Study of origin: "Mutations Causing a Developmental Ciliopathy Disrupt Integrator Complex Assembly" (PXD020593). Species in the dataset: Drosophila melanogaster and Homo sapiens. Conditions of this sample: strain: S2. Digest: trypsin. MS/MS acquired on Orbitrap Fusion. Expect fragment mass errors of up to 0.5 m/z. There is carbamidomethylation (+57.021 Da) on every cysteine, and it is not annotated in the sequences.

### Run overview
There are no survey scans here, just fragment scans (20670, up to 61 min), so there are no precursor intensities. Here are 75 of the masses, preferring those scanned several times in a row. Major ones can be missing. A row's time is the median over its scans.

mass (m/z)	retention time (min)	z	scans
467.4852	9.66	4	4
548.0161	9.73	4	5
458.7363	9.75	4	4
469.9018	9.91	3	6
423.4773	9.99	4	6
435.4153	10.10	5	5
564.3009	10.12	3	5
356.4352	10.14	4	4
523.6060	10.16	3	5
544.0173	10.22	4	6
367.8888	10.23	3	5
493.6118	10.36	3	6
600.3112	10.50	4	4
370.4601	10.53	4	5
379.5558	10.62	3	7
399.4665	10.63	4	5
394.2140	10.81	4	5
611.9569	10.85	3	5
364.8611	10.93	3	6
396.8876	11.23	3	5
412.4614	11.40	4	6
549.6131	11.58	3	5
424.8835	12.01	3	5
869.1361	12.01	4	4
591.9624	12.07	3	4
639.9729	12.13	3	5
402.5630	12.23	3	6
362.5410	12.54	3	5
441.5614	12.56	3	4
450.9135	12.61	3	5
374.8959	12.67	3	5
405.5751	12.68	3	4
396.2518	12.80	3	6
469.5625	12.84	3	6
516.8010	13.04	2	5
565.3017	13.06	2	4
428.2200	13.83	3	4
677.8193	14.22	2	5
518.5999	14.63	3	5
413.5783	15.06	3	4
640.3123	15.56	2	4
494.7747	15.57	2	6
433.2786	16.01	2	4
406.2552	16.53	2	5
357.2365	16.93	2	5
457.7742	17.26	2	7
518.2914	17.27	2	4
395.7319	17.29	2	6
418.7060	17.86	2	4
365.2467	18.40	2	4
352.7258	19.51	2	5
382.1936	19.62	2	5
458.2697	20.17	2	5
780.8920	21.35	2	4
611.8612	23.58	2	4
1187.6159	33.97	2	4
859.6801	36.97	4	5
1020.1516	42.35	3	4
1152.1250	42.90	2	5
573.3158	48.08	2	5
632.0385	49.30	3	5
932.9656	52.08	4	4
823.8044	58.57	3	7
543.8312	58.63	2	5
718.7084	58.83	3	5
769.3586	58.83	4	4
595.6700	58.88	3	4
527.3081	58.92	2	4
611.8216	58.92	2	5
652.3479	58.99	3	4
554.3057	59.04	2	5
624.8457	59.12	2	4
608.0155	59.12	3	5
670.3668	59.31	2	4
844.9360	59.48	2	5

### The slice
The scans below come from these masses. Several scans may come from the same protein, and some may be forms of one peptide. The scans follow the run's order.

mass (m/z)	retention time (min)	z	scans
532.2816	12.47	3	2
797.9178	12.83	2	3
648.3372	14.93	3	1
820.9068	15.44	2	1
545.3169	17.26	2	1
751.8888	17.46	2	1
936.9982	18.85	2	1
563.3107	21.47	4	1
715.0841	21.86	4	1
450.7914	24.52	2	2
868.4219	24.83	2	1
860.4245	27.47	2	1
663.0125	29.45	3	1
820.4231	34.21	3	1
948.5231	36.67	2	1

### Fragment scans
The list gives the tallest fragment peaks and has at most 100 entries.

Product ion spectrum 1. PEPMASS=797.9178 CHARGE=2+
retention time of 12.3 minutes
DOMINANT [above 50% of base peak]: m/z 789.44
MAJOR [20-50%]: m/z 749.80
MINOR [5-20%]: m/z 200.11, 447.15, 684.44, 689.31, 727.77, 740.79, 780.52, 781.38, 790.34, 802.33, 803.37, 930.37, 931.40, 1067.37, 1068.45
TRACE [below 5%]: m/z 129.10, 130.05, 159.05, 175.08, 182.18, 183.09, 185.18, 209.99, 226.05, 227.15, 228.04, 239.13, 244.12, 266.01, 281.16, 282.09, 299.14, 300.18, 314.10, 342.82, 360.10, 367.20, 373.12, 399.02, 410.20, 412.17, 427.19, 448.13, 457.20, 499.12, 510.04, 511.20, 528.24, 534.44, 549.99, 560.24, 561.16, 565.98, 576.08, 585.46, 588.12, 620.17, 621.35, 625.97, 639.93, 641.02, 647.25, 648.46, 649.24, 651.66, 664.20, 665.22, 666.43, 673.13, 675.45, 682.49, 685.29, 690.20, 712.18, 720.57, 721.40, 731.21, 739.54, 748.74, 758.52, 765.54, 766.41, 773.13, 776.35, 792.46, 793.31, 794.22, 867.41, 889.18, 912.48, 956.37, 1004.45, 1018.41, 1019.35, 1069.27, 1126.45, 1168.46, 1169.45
Possible peptides:
* QVAQTHQIEISGQR: 0.99
Matched peaks:
ion	m/z
y1	175.08
a2	200.11
b2	228.04
b3-H2O	281.16
b3	299.14
y3	360.10
b4-NH3	410.20
y4	447.15
b5-NH3	511.20
y5	560.24
b6	665.22
y12++	684.44
y6	689.31
b7-NH3	776.35
y7	802.33
y7 M+1	803.37
y8-H2O	912.48
y8	930.37
y8 M+1	931.40
b9-NH3	1018.41
b9-NH3 M+1	1019.35
y9	1067.37
y9 M+1	1068.45
y10	1168.46

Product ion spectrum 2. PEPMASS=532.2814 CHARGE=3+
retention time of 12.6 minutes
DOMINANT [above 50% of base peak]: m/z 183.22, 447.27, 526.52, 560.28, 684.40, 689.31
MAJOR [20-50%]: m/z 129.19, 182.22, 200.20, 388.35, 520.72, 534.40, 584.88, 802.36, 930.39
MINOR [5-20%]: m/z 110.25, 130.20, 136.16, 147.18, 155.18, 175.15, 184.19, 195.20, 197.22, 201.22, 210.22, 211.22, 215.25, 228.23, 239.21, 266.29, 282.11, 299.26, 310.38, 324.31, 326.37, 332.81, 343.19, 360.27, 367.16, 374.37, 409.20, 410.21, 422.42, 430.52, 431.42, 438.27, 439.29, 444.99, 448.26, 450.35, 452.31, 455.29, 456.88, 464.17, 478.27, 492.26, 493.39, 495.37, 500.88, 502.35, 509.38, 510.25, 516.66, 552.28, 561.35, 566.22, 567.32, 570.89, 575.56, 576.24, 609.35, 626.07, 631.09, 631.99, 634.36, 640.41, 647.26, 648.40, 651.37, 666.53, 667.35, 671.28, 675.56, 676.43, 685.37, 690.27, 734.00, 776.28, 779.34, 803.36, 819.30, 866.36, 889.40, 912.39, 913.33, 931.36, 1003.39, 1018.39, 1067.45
Same neutral mass as scan 1, at another charge and at about the same time. Recurring here: that scan's y3, y4, y5, y6, y7, y8, y9 and y12++.
Possible peptides:
* QVAQTHQIEISGQR: 0.99
Matched peaks:
ion	m/z
y1	175.15
a2	200.20
b2	228.23
b3-NH3	282.11
b3	299.26
y3-NH3	343.19
y3	360.27
b7-H2O++	388.35
b4-H2O	409.20
y4	447.27
y4 M+1	448.26
y12+++ or y8-H2O++	456.88
b9-H2O++	509.38
precursor-H2O+++	526.52
y9++	534.40
y5	560.28
y5 M+1	561.35
y10++	584.88
b6-H2O or b12++	647.26
y6-H2O	671.28
y12++	684.40
y6	689.31
y6 M+1	690.27
y13++	734.00
y7	802.36
y7 M+1	803.36
y8	930.39
y8 M+1	931.36
y9	1067.45

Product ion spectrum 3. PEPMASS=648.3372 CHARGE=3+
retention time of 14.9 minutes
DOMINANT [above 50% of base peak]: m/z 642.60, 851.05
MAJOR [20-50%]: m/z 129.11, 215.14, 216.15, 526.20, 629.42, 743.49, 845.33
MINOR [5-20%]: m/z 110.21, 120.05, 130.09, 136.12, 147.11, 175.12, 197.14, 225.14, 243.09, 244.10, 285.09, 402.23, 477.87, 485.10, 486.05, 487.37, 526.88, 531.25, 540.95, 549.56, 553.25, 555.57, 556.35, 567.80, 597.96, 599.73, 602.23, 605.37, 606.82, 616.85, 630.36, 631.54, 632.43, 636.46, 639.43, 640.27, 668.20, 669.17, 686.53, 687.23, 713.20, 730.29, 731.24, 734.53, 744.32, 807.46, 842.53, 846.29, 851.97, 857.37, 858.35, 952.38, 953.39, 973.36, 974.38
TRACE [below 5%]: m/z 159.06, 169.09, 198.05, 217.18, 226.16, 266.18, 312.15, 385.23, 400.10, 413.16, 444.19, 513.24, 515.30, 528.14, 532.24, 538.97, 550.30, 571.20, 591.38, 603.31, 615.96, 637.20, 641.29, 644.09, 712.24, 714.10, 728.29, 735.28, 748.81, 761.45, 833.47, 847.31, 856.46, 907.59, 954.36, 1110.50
Possible peptides:
* ELSKLDFHKDQAENLR: 0.99
Matched peaks:
ion	m/z
F immonium	120.05
y1	175.12
a2	215.14
b2	243.09
y3	402.23
y8++	487.37
y4-H2O	513.24
y4	531.25
y4 M+1	532.24
b9-H2O++	540.95
b5-H2O	553.25
y9++	555.57
y14+++	567.80
b5	571.20
y5	602.23
y5 M+1	603.31
y15+++	605.37
y10++	629.42
precursor-H2O+++	642.60
b6-H2O	668.20
b6-H2O M+1	669.17
y11++	687.23
y6	730.29
y6 M+1	731.24
y12++	743.49
y13++	807.46
b7	833.47
y7	845.33
y7 M+1	846.29
y14++	851.05
y15++	907.59
b8-H2O	952.38
y8	973.36
y8 M+1	974.38
y9	1110.50

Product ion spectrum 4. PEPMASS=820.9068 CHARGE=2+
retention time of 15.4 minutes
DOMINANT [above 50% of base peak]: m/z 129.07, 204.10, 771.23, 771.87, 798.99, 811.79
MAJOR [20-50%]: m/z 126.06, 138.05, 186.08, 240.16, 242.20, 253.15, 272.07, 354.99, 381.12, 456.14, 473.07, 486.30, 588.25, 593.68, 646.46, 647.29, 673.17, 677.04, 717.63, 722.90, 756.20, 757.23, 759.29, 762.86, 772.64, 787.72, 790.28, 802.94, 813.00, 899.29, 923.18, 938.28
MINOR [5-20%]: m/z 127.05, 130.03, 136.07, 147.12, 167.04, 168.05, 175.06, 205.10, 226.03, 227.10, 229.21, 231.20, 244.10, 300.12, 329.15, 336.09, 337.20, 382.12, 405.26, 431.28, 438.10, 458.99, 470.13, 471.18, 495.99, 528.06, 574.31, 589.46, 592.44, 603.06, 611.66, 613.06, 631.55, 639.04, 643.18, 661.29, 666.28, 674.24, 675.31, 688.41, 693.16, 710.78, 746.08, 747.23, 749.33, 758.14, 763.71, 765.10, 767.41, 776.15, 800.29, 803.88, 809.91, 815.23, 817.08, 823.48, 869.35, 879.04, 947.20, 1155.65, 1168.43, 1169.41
Possible peptides:
* LRSETMTFTTPSNR: 0.99
Matched peaks:
ion	m/z
y1	175.06
a2	242.20
b2-NH3	253.15
a3	329.15
y4	473.07
b4	486.30
y5	574.31
precursor-H2O++	811.79
y10	1155.65
b10	1168.43

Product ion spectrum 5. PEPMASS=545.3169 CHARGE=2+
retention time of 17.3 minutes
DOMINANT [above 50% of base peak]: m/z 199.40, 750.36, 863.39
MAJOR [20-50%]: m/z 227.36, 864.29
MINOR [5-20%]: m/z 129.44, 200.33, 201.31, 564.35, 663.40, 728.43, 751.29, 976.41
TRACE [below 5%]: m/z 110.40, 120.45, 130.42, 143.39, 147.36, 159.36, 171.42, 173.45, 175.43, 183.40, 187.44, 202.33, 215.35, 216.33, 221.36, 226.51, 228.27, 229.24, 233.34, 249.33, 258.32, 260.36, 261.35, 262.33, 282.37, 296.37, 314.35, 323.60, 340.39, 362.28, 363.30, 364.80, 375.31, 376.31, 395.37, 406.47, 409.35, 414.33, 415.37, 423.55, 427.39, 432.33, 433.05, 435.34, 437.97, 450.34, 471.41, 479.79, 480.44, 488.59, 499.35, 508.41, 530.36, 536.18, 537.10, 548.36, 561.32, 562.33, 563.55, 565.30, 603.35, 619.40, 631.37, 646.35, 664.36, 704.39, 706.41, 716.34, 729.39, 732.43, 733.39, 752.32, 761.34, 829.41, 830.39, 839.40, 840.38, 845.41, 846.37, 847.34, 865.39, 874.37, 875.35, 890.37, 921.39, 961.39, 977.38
Possible peptides:
* IIISVNSTSR: 0.99
Matched peaks:
ion	m/z
a2	199.40
b2	227.36
b3	340.39
y3	363.30
b4-H2O	409.35
y4	450.34
y5	564.35
y5 M+1	565.30
y6	663.40
y6 M+1	664.36
y7-NH3	733.39
y7	750.36
y7 M+1	751.29
y8	863.39
y8 M+1	864.29

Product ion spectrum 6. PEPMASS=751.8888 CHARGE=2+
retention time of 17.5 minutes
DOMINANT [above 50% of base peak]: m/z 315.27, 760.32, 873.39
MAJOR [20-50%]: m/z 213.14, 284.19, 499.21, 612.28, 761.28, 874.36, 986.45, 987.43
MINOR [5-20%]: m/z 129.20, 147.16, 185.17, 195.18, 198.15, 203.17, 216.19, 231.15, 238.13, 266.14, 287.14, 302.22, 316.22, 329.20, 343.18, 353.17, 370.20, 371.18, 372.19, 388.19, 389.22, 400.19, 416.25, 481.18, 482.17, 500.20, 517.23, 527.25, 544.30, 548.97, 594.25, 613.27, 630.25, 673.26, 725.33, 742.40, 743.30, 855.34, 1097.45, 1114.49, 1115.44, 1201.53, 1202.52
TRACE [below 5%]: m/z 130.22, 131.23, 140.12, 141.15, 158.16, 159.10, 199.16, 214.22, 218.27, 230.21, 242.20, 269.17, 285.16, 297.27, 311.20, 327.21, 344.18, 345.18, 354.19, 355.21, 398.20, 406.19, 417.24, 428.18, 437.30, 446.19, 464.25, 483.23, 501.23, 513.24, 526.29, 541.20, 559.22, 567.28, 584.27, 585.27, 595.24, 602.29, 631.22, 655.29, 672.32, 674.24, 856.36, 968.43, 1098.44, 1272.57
Possible peptides:
* ETASQIISEQTPAK: 0.99
Matched peaks:
ion	m/z
y1	147.16
b2-H2O	213.14
b2	231.15
b3-H2O	284.19
b3	302.22
y3	315.27
b4-H2O	371.18
y4-H2O	398.20
y4	416.25
y4 M+1	417.24
b5-H2O	499.21
b5	517.23
y5-H2O	526.29
y5-NH3	527.25
y5	544.30
a6	602.29
b6-H2O	612.28
b6	630.25
b6 M+1	631.22
y6-H2O	655.29
y6	673.26
y6 M+1	674.24
b7-H2O	725.33
y7-H2O	742.40
y7	760.32
y7 M+1	761.28
y8-H2O	855.34
y8	873.39
y8 M+1	874.36
y9-H2O	968.43
y9	986.45
y9 M+1	987.43
y10	1114.49
y10 M+1	1115.44
y11	1201.53
y11 M+1	1202.52
y12	1272.57

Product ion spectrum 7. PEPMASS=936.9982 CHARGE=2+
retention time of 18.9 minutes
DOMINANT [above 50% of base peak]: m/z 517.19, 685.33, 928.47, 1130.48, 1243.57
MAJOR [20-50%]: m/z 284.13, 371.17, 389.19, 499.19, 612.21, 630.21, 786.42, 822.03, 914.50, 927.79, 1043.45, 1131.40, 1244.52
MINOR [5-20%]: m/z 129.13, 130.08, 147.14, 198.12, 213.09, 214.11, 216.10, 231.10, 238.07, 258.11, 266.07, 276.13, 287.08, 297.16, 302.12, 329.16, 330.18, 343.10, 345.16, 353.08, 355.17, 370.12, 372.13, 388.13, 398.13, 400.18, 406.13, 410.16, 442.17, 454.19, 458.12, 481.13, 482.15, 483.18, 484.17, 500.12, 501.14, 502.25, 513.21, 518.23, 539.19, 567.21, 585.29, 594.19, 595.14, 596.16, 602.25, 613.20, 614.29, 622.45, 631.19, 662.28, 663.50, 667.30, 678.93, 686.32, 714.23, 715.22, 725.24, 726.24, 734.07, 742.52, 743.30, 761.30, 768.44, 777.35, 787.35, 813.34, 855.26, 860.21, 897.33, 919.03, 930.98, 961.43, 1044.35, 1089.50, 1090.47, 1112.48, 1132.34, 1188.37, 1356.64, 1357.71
Against scan 6, this peptide measures about 370.22 Da heavier. The peaks in common include scan 6's b2, b3, b6 and y1. Moved by the same mass: scan 6's y3 to 685.33 (y6 here), y4 to 786.42 (y7 here), y5 to 914.50 (y8 here), y6 to 1043.45 (y9 here), y7 to 1130.48 (y10 here).
Possible peptides:
* ETASQIISEQTPAKLEK: 0.95
Matched peaks:
ion	m/z
y1-H2O	129.13
y1	147.14
b2-H2O	213.09
b2	231.10
y2-H2O	258.11
y2	276.13
b3-H2O	284.13
b3	302.12
y3-H2O or b4-H2O	371.17
y3	389.19
b5-H2O	499.19
y9-H2O++	513.21
b5 or y4	517.19
a6	602.25
b6-H2O	612.21
y11++	622.45
b6	630.21
b6 M+1	631.19
y6-H2O	667.30
y12++	678.93
y6	685.33
y6 M+1	686.32
b7-H2O	725.24
b7	743.30
y7-H2O	768.44
y14-H2O++	777.35
y7	786.42
y7 M+1	787.35
b8-NH3	813.34
y15++	822.03
y8	914.50
precursor-H2O++	928.47
y9	1043.45
y9 M+1	1044.35
y10-H2O	1112.48
y10	1130.48
y10 M+1	1131.40
b11	1188.37
y11	1243.57
y11 M+1	1244.52
b13 or y12	1356.64

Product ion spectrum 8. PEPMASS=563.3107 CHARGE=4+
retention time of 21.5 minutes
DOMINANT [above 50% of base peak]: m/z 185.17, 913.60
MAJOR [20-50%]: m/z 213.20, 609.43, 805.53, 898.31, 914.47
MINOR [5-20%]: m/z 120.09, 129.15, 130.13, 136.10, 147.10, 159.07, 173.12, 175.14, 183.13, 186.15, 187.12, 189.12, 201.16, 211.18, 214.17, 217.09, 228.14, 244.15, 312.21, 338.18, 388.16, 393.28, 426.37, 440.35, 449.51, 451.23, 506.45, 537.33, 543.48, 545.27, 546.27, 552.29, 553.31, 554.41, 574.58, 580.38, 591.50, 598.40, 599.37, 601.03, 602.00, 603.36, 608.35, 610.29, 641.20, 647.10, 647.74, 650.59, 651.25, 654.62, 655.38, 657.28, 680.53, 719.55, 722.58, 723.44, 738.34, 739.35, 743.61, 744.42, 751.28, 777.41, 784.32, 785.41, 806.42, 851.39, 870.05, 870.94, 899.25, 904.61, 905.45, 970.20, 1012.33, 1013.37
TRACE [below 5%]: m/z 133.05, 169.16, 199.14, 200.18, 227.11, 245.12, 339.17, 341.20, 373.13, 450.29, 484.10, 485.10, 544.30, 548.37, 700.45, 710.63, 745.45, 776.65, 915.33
Possible peptides:
* VIVISEGDELTKDAQHALRR: 0.99
Matched peaks:
ion	m/z
y1	175.14
a2	185.17
b2	213.20
b3	312.21
y3-H2O or y7++	426.37
y10++	598.40
y16+++	609.43
b13++	700.45
y12++	719.55
y14++	805.53
y7	851.39
y15++	870.05
y16++	913.60
y17++	970.20

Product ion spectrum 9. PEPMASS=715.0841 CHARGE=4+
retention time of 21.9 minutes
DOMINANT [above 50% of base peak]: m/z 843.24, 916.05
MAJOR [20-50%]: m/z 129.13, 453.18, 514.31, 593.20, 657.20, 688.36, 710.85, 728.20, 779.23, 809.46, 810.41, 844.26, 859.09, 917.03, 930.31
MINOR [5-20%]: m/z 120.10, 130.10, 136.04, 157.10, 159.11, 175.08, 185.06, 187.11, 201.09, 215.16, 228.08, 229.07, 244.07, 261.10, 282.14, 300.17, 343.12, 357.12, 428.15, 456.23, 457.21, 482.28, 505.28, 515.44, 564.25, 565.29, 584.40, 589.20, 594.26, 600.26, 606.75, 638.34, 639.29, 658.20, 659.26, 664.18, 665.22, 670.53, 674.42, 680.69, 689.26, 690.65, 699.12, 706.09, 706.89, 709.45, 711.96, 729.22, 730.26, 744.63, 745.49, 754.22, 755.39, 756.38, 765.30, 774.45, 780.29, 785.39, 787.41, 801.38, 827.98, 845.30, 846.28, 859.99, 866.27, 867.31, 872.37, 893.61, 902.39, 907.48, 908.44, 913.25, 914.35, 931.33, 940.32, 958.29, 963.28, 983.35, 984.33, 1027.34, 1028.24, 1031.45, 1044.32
Possible peptides:
* KVEVMTVSSNYHLEVNPSDAGM(+15.99)YDR: 0.99
Matched peaks:
ion	m/z
Y immonium	136.04
y1-H2O	157.10
y1	175.08
b2	228.08
b3	357.12
y3	453.18
b4	456.23
y9++	514.31
y4	600.26
y5	657.20
y5 M+1	658.20
b6 or b12++	688.36
y6	728.20
y6 M+1	729.22
b7	787.41
b14++	809.46
y7	843.24
y7 M+1	844.26
b15++	859.09
y8-NH3	913.25
b16++	916.05
y8	930.31
y8 M+1	931.33
y9	1027.34

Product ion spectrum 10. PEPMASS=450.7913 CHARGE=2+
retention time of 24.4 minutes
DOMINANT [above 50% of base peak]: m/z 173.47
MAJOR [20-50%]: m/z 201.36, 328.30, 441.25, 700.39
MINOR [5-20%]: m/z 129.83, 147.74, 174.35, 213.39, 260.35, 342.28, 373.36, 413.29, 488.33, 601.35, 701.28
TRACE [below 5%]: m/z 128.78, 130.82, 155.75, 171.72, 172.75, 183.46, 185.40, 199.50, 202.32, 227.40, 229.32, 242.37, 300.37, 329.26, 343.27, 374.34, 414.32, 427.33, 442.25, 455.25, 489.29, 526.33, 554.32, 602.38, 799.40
Possible peptides:
* TVVIDLIK: 0.99
Matched peaks:
ion	m/z
a2	173.47
b2	201.36
y2	260.35
y3	373.36
y3 M+1	374.34
b4	413.29
b4 M+1	414.32
y4	488.33
y4 M+1	489.29
y5	601.35
y5 M+1	602.38
y6	700.39
y6 M+1	701.28
y7	799.40

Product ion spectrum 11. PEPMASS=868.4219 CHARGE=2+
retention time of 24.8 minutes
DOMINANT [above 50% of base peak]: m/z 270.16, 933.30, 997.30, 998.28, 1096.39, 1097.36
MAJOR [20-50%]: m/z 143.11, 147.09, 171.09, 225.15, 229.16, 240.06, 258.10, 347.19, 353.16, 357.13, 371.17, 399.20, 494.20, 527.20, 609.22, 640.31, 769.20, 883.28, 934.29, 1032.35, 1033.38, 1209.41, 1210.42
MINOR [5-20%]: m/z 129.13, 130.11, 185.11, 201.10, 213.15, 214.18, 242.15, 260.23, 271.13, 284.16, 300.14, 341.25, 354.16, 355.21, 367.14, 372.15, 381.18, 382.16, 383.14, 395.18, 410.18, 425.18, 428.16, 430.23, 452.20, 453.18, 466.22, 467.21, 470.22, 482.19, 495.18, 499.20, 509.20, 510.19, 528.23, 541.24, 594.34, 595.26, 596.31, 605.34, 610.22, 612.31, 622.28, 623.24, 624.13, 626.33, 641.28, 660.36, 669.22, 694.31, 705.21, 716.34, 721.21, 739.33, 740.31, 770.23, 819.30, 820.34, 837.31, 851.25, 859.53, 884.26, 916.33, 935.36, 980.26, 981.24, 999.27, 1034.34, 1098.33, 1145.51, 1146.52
Possible peptides:
* GLVEQLVNNCDM(+15.99)SIK: 0.99
Matched peaks:
ion	m/z
a2	143.11
y1	147.09
b2	171.09
a3 or y2-H2O	242.15
y2	260.23
b3	270.16
y3	347.19
a4	371.17
b4-H2O	381.18
b4	399.20
y4	494.20
y4 M+1	495.18
a5 or y8++	499.20
b5-H2O	509.20
b5-NH3	510.19
b5	527.20
b5 M+1	528.23
y10++	605.34
y5	609.22
a6	612.31
b6-H2O	622.28
b6	640.31
b6 M+1	641.28
y11++	669.22
b7	739.33
b7 M+1	740.31
y6	769.20
y6 M+1	770.23
precursor-H2O++	859.53
y7	883.28
y7 M+1	884.26
y8	997.30
y8 M+1	998.28
y9	1096.39
y9 M+1	1097.36
y10	1209.41
y10 M+1	1210.42

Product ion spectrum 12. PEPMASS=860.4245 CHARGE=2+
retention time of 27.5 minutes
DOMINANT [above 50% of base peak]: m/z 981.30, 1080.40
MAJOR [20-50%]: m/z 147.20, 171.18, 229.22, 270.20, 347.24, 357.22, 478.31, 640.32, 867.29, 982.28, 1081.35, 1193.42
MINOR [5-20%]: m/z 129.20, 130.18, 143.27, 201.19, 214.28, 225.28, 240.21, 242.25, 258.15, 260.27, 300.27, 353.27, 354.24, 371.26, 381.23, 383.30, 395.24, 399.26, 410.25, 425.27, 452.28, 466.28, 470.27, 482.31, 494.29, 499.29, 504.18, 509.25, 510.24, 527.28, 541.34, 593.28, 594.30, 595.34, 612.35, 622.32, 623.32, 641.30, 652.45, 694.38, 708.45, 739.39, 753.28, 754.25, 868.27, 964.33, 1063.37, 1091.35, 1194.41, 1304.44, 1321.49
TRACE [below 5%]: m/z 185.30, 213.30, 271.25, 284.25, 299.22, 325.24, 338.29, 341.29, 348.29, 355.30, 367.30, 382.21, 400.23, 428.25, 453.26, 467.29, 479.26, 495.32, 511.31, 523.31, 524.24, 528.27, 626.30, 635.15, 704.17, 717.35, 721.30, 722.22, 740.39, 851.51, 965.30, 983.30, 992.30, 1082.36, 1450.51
Compared with scan 11, this peptide measures about 15.99 Da lighter. Shared peaks include that scan's b3, b4, b5, b6, b7, y1, y2 and y3. Shifted by that mass: that scan's y4 to 478.31, y5 to 593.28, y6 to 753.28, y7 to 867.29, y8 to 981.30.
Possible peptides:
* GLVEQLVNNCDMSIK: 0.99
Matched peaks:
ion	m/z
y1	147.20
b2	171.18
a3 or y2-H2O	242.25
y2	260.27
b3	270.20
y3	347.24
a4	371.26
b4-H2O	381.23
b4	399.26
b4 M+1	400.23
y4	478.31
y4 M+1	479.26
a5	499.29
b5-H2O	509.25
b5-NH3	510.24
b5	527.28
b5 M+1	528.27
y5	593.28
y5 M+1	594.30
a6	612.35
b6-H2O	622.32
b6-NH3	623.32
b6	640.32
b6 M+1	641.30
y11-H2O++	652.45
b7	739.39
b7 M+1	740.39
y6	753.28
y6 M+1	754.25
precursor-H2O++	851.51
y7	867.29
y7 M+1	868.27
y8-NH3	964.33
y8-NH3 M+1	965.30
y8	981.30
y8 M+1	982.28
y9-NH3	1063.37
y9	1080.40
y9 M+1	1081.35
y10	1193.42
y10 M+1	1194.41

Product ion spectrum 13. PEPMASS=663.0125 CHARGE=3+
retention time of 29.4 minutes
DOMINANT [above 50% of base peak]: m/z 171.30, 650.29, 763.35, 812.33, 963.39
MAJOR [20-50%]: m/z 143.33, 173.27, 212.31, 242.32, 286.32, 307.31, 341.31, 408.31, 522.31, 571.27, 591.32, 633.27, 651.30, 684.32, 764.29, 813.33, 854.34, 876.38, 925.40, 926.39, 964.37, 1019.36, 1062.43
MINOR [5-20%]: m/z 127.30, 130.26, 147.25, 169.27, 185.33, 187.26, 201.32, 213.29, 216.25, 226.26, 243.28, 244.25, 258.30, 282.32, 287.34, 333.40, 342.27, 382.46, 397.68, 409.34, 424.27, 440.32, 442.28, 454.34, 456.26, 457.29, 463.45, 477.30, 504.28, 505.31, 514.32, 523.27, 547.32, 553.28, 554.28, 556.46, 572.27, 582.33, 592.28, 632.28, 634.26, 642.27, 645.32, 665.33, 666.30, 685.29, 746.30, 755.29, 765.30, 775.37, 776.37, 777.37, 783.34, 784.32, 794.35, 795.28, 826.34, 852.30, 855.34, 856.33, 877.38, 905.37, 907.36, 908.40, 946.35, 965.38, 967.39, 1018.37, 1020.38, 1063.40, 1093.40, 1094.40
Possible peptides:
* VAAPNETEIVSILQNTCK: 0.99
Matched peaks:
ion	m/z
y1	147.25
b2	171.30
y2	307.31
y3	408.31
y3 M+1	409.34
b9++	463.45
y4	522.31
y4 M+1	523.27
b11++	556.46
b6	582.33
y5-NH3	633.27
y5-NH3 M+1	634.26
y5	650.29
y5 M+1	651.30
b7-H2O	665.33
y6	763.35
y6 M+1	764.29
b8-H2O	794.35
b8	812.33
b8 M+1	813.33
y7	876.38
y7 M+1	877.38
b9	925.40
b9 M+1	926.39
y8	963.39
y8 M+1	964.37
y9	1062.43
y9 M+1	1063.40

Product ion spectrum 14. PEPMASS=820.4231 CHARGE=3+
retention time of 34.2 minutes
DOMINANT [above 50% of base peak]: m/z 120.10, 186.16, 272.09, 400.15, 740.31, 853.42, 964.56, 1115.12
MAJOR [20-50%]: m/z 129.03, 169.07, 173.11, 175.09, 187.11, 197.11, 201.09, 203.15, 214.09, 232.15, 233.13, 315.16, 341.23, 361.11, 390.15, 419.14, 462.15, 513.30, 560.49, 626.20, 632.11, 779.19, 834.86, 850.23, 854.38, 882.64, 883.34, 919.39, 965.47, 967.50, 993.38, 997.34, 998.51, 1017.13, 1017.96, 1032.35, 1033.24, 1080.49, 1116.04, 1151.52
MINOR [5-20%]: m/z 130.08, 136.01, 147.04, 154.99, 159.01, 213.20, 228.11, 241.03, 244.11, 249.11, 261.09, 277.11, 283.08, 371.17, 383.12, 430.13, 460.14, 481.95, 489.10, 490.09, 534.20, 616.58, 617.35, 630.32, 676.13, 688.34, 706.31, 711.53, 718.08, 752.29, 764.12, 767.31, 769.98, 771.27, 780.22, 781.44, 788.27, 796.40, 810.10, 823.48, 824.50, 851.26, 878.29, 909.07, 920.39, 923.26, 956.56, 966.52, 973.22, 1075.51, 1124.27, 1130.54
Possible peptides:
* VMPVVGGDRNPLNLFAFGDIDGR: 0.99
Matched peaks:
ion	m/z
F immonium	120.10
y1	175.09
a2	203.15
y2-H2O or b4++	214.09
y2	232.15
y4	460.14
b10++	513.30
y6	632.11
y13++	718.08
y7	779.19
y8	850.23
y8 M+1	851.26
y15++	853.42
y18++	967.50
y9	997.34
y9 M+1	998.51
y19++	1017.13
y21++	1115.12

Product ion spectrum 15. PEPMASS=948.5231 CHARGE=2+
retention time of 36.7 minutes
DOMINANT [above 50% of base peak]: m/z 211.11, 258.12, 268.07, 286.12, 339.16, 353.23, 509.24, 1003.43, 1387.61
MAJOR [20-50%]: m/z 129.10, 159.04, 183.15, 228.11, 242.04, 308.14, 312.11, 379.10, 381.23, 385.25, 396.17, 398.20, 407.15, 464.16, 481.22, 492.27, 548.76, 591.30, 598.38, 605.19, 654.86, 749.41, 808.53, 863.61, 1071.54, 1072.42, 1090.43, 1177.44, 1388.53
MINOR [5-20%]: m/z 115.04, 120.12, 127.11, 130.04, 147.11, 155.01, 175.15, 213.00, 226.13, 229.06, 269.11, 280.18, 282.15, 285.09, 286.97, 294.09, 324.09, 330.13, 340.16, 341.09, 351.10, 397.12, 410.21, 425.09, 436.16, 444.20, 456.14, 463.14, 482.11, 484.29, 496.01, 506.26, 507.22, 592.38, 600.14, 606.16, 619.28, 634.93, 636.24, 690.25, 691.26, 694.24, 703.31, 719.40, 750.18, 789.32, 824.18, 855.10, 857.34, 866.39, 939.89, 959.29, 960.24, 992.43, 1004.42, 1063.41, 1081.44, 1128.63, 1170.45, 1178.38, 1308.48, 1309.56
Possible peptides:
* LGPLQPLSSPWDVAIFR: 0.99
Matched peaks:
ion	m/z
F immonium	120.12
W immonium	159.04
y1	175.15
b3	268.07
b4	381.23
a5	481.22
b5-NH3	492.27
y4	506.26
b5	509.24
y5	605.19
y5 M+1	606.16
y12++	694.24
y6-NH3	703.31
b7	719.40
b8-NH3	789.32
y15++	863.61
y8	1003.43
y8 M+1	1004.42
y9	1090.43
y10	1177.44
y10 M+1	1178.38
y12	1387.61
y12 M+1	1388.53

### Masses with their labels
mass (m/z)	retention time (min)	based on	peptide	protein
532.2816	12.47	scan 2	QVAQTHQIEISGQR	RfC38
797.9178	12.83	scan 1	QVAQTHQIEISGQR	RfC38
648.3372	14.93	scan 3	ELSKLDFHKDQAENLR	RfC38
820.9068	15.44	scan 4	LRSETMTFTTPSNR	RfC38
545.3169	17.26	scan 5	IIISVNSTSR	RfC38
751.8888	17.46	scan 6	ETASQIISEQTPAK	RfC38
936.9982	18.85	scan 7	ETASQIISEQTPAKLEK	RfC38
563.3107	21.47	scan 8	VIVISEGDELTKDAQHALRR	RfC38
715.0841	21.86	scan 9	KVEVMTVSSNYHLEVNPSDAGM(+15.99)YDR	RfC38
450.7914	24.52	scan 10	TVVIDLIK	RfC38
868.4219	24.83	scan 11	GLVEQLVNNCDM(+15.99)SIK	RfC38
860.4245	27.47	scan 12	GLVEQLVNNCDMSIK	RfC38
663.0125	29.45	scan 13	VAAPNETEIVSILQNTCK	RfC38
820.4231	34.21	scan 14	VMPVVGGDRNPLNLFAFGDIDGR	anon-EST:Posey268
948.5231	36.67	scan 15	LGPLQPLSSPWDVAIFR	anon-EST:Posey268

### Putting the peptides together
- Scans 1, 2, 3, 4, 5, 6, 7, 8, 9, 10, 11, 12 and 13: 11 peptides of Replication factor C subunit 3 (RfC38, Q7KLW6). These scans cover residues 51-66, 106-166, 170-189, 200-209, 223-240, 296-312 and 333-347 of its 395 residues.
- Scans 14 and 15: 2 peptides of RE33981p (anon-EST:Posey268, Q9W5T4). These scans cover residues 331-347 and 454-476 of its 717 residues.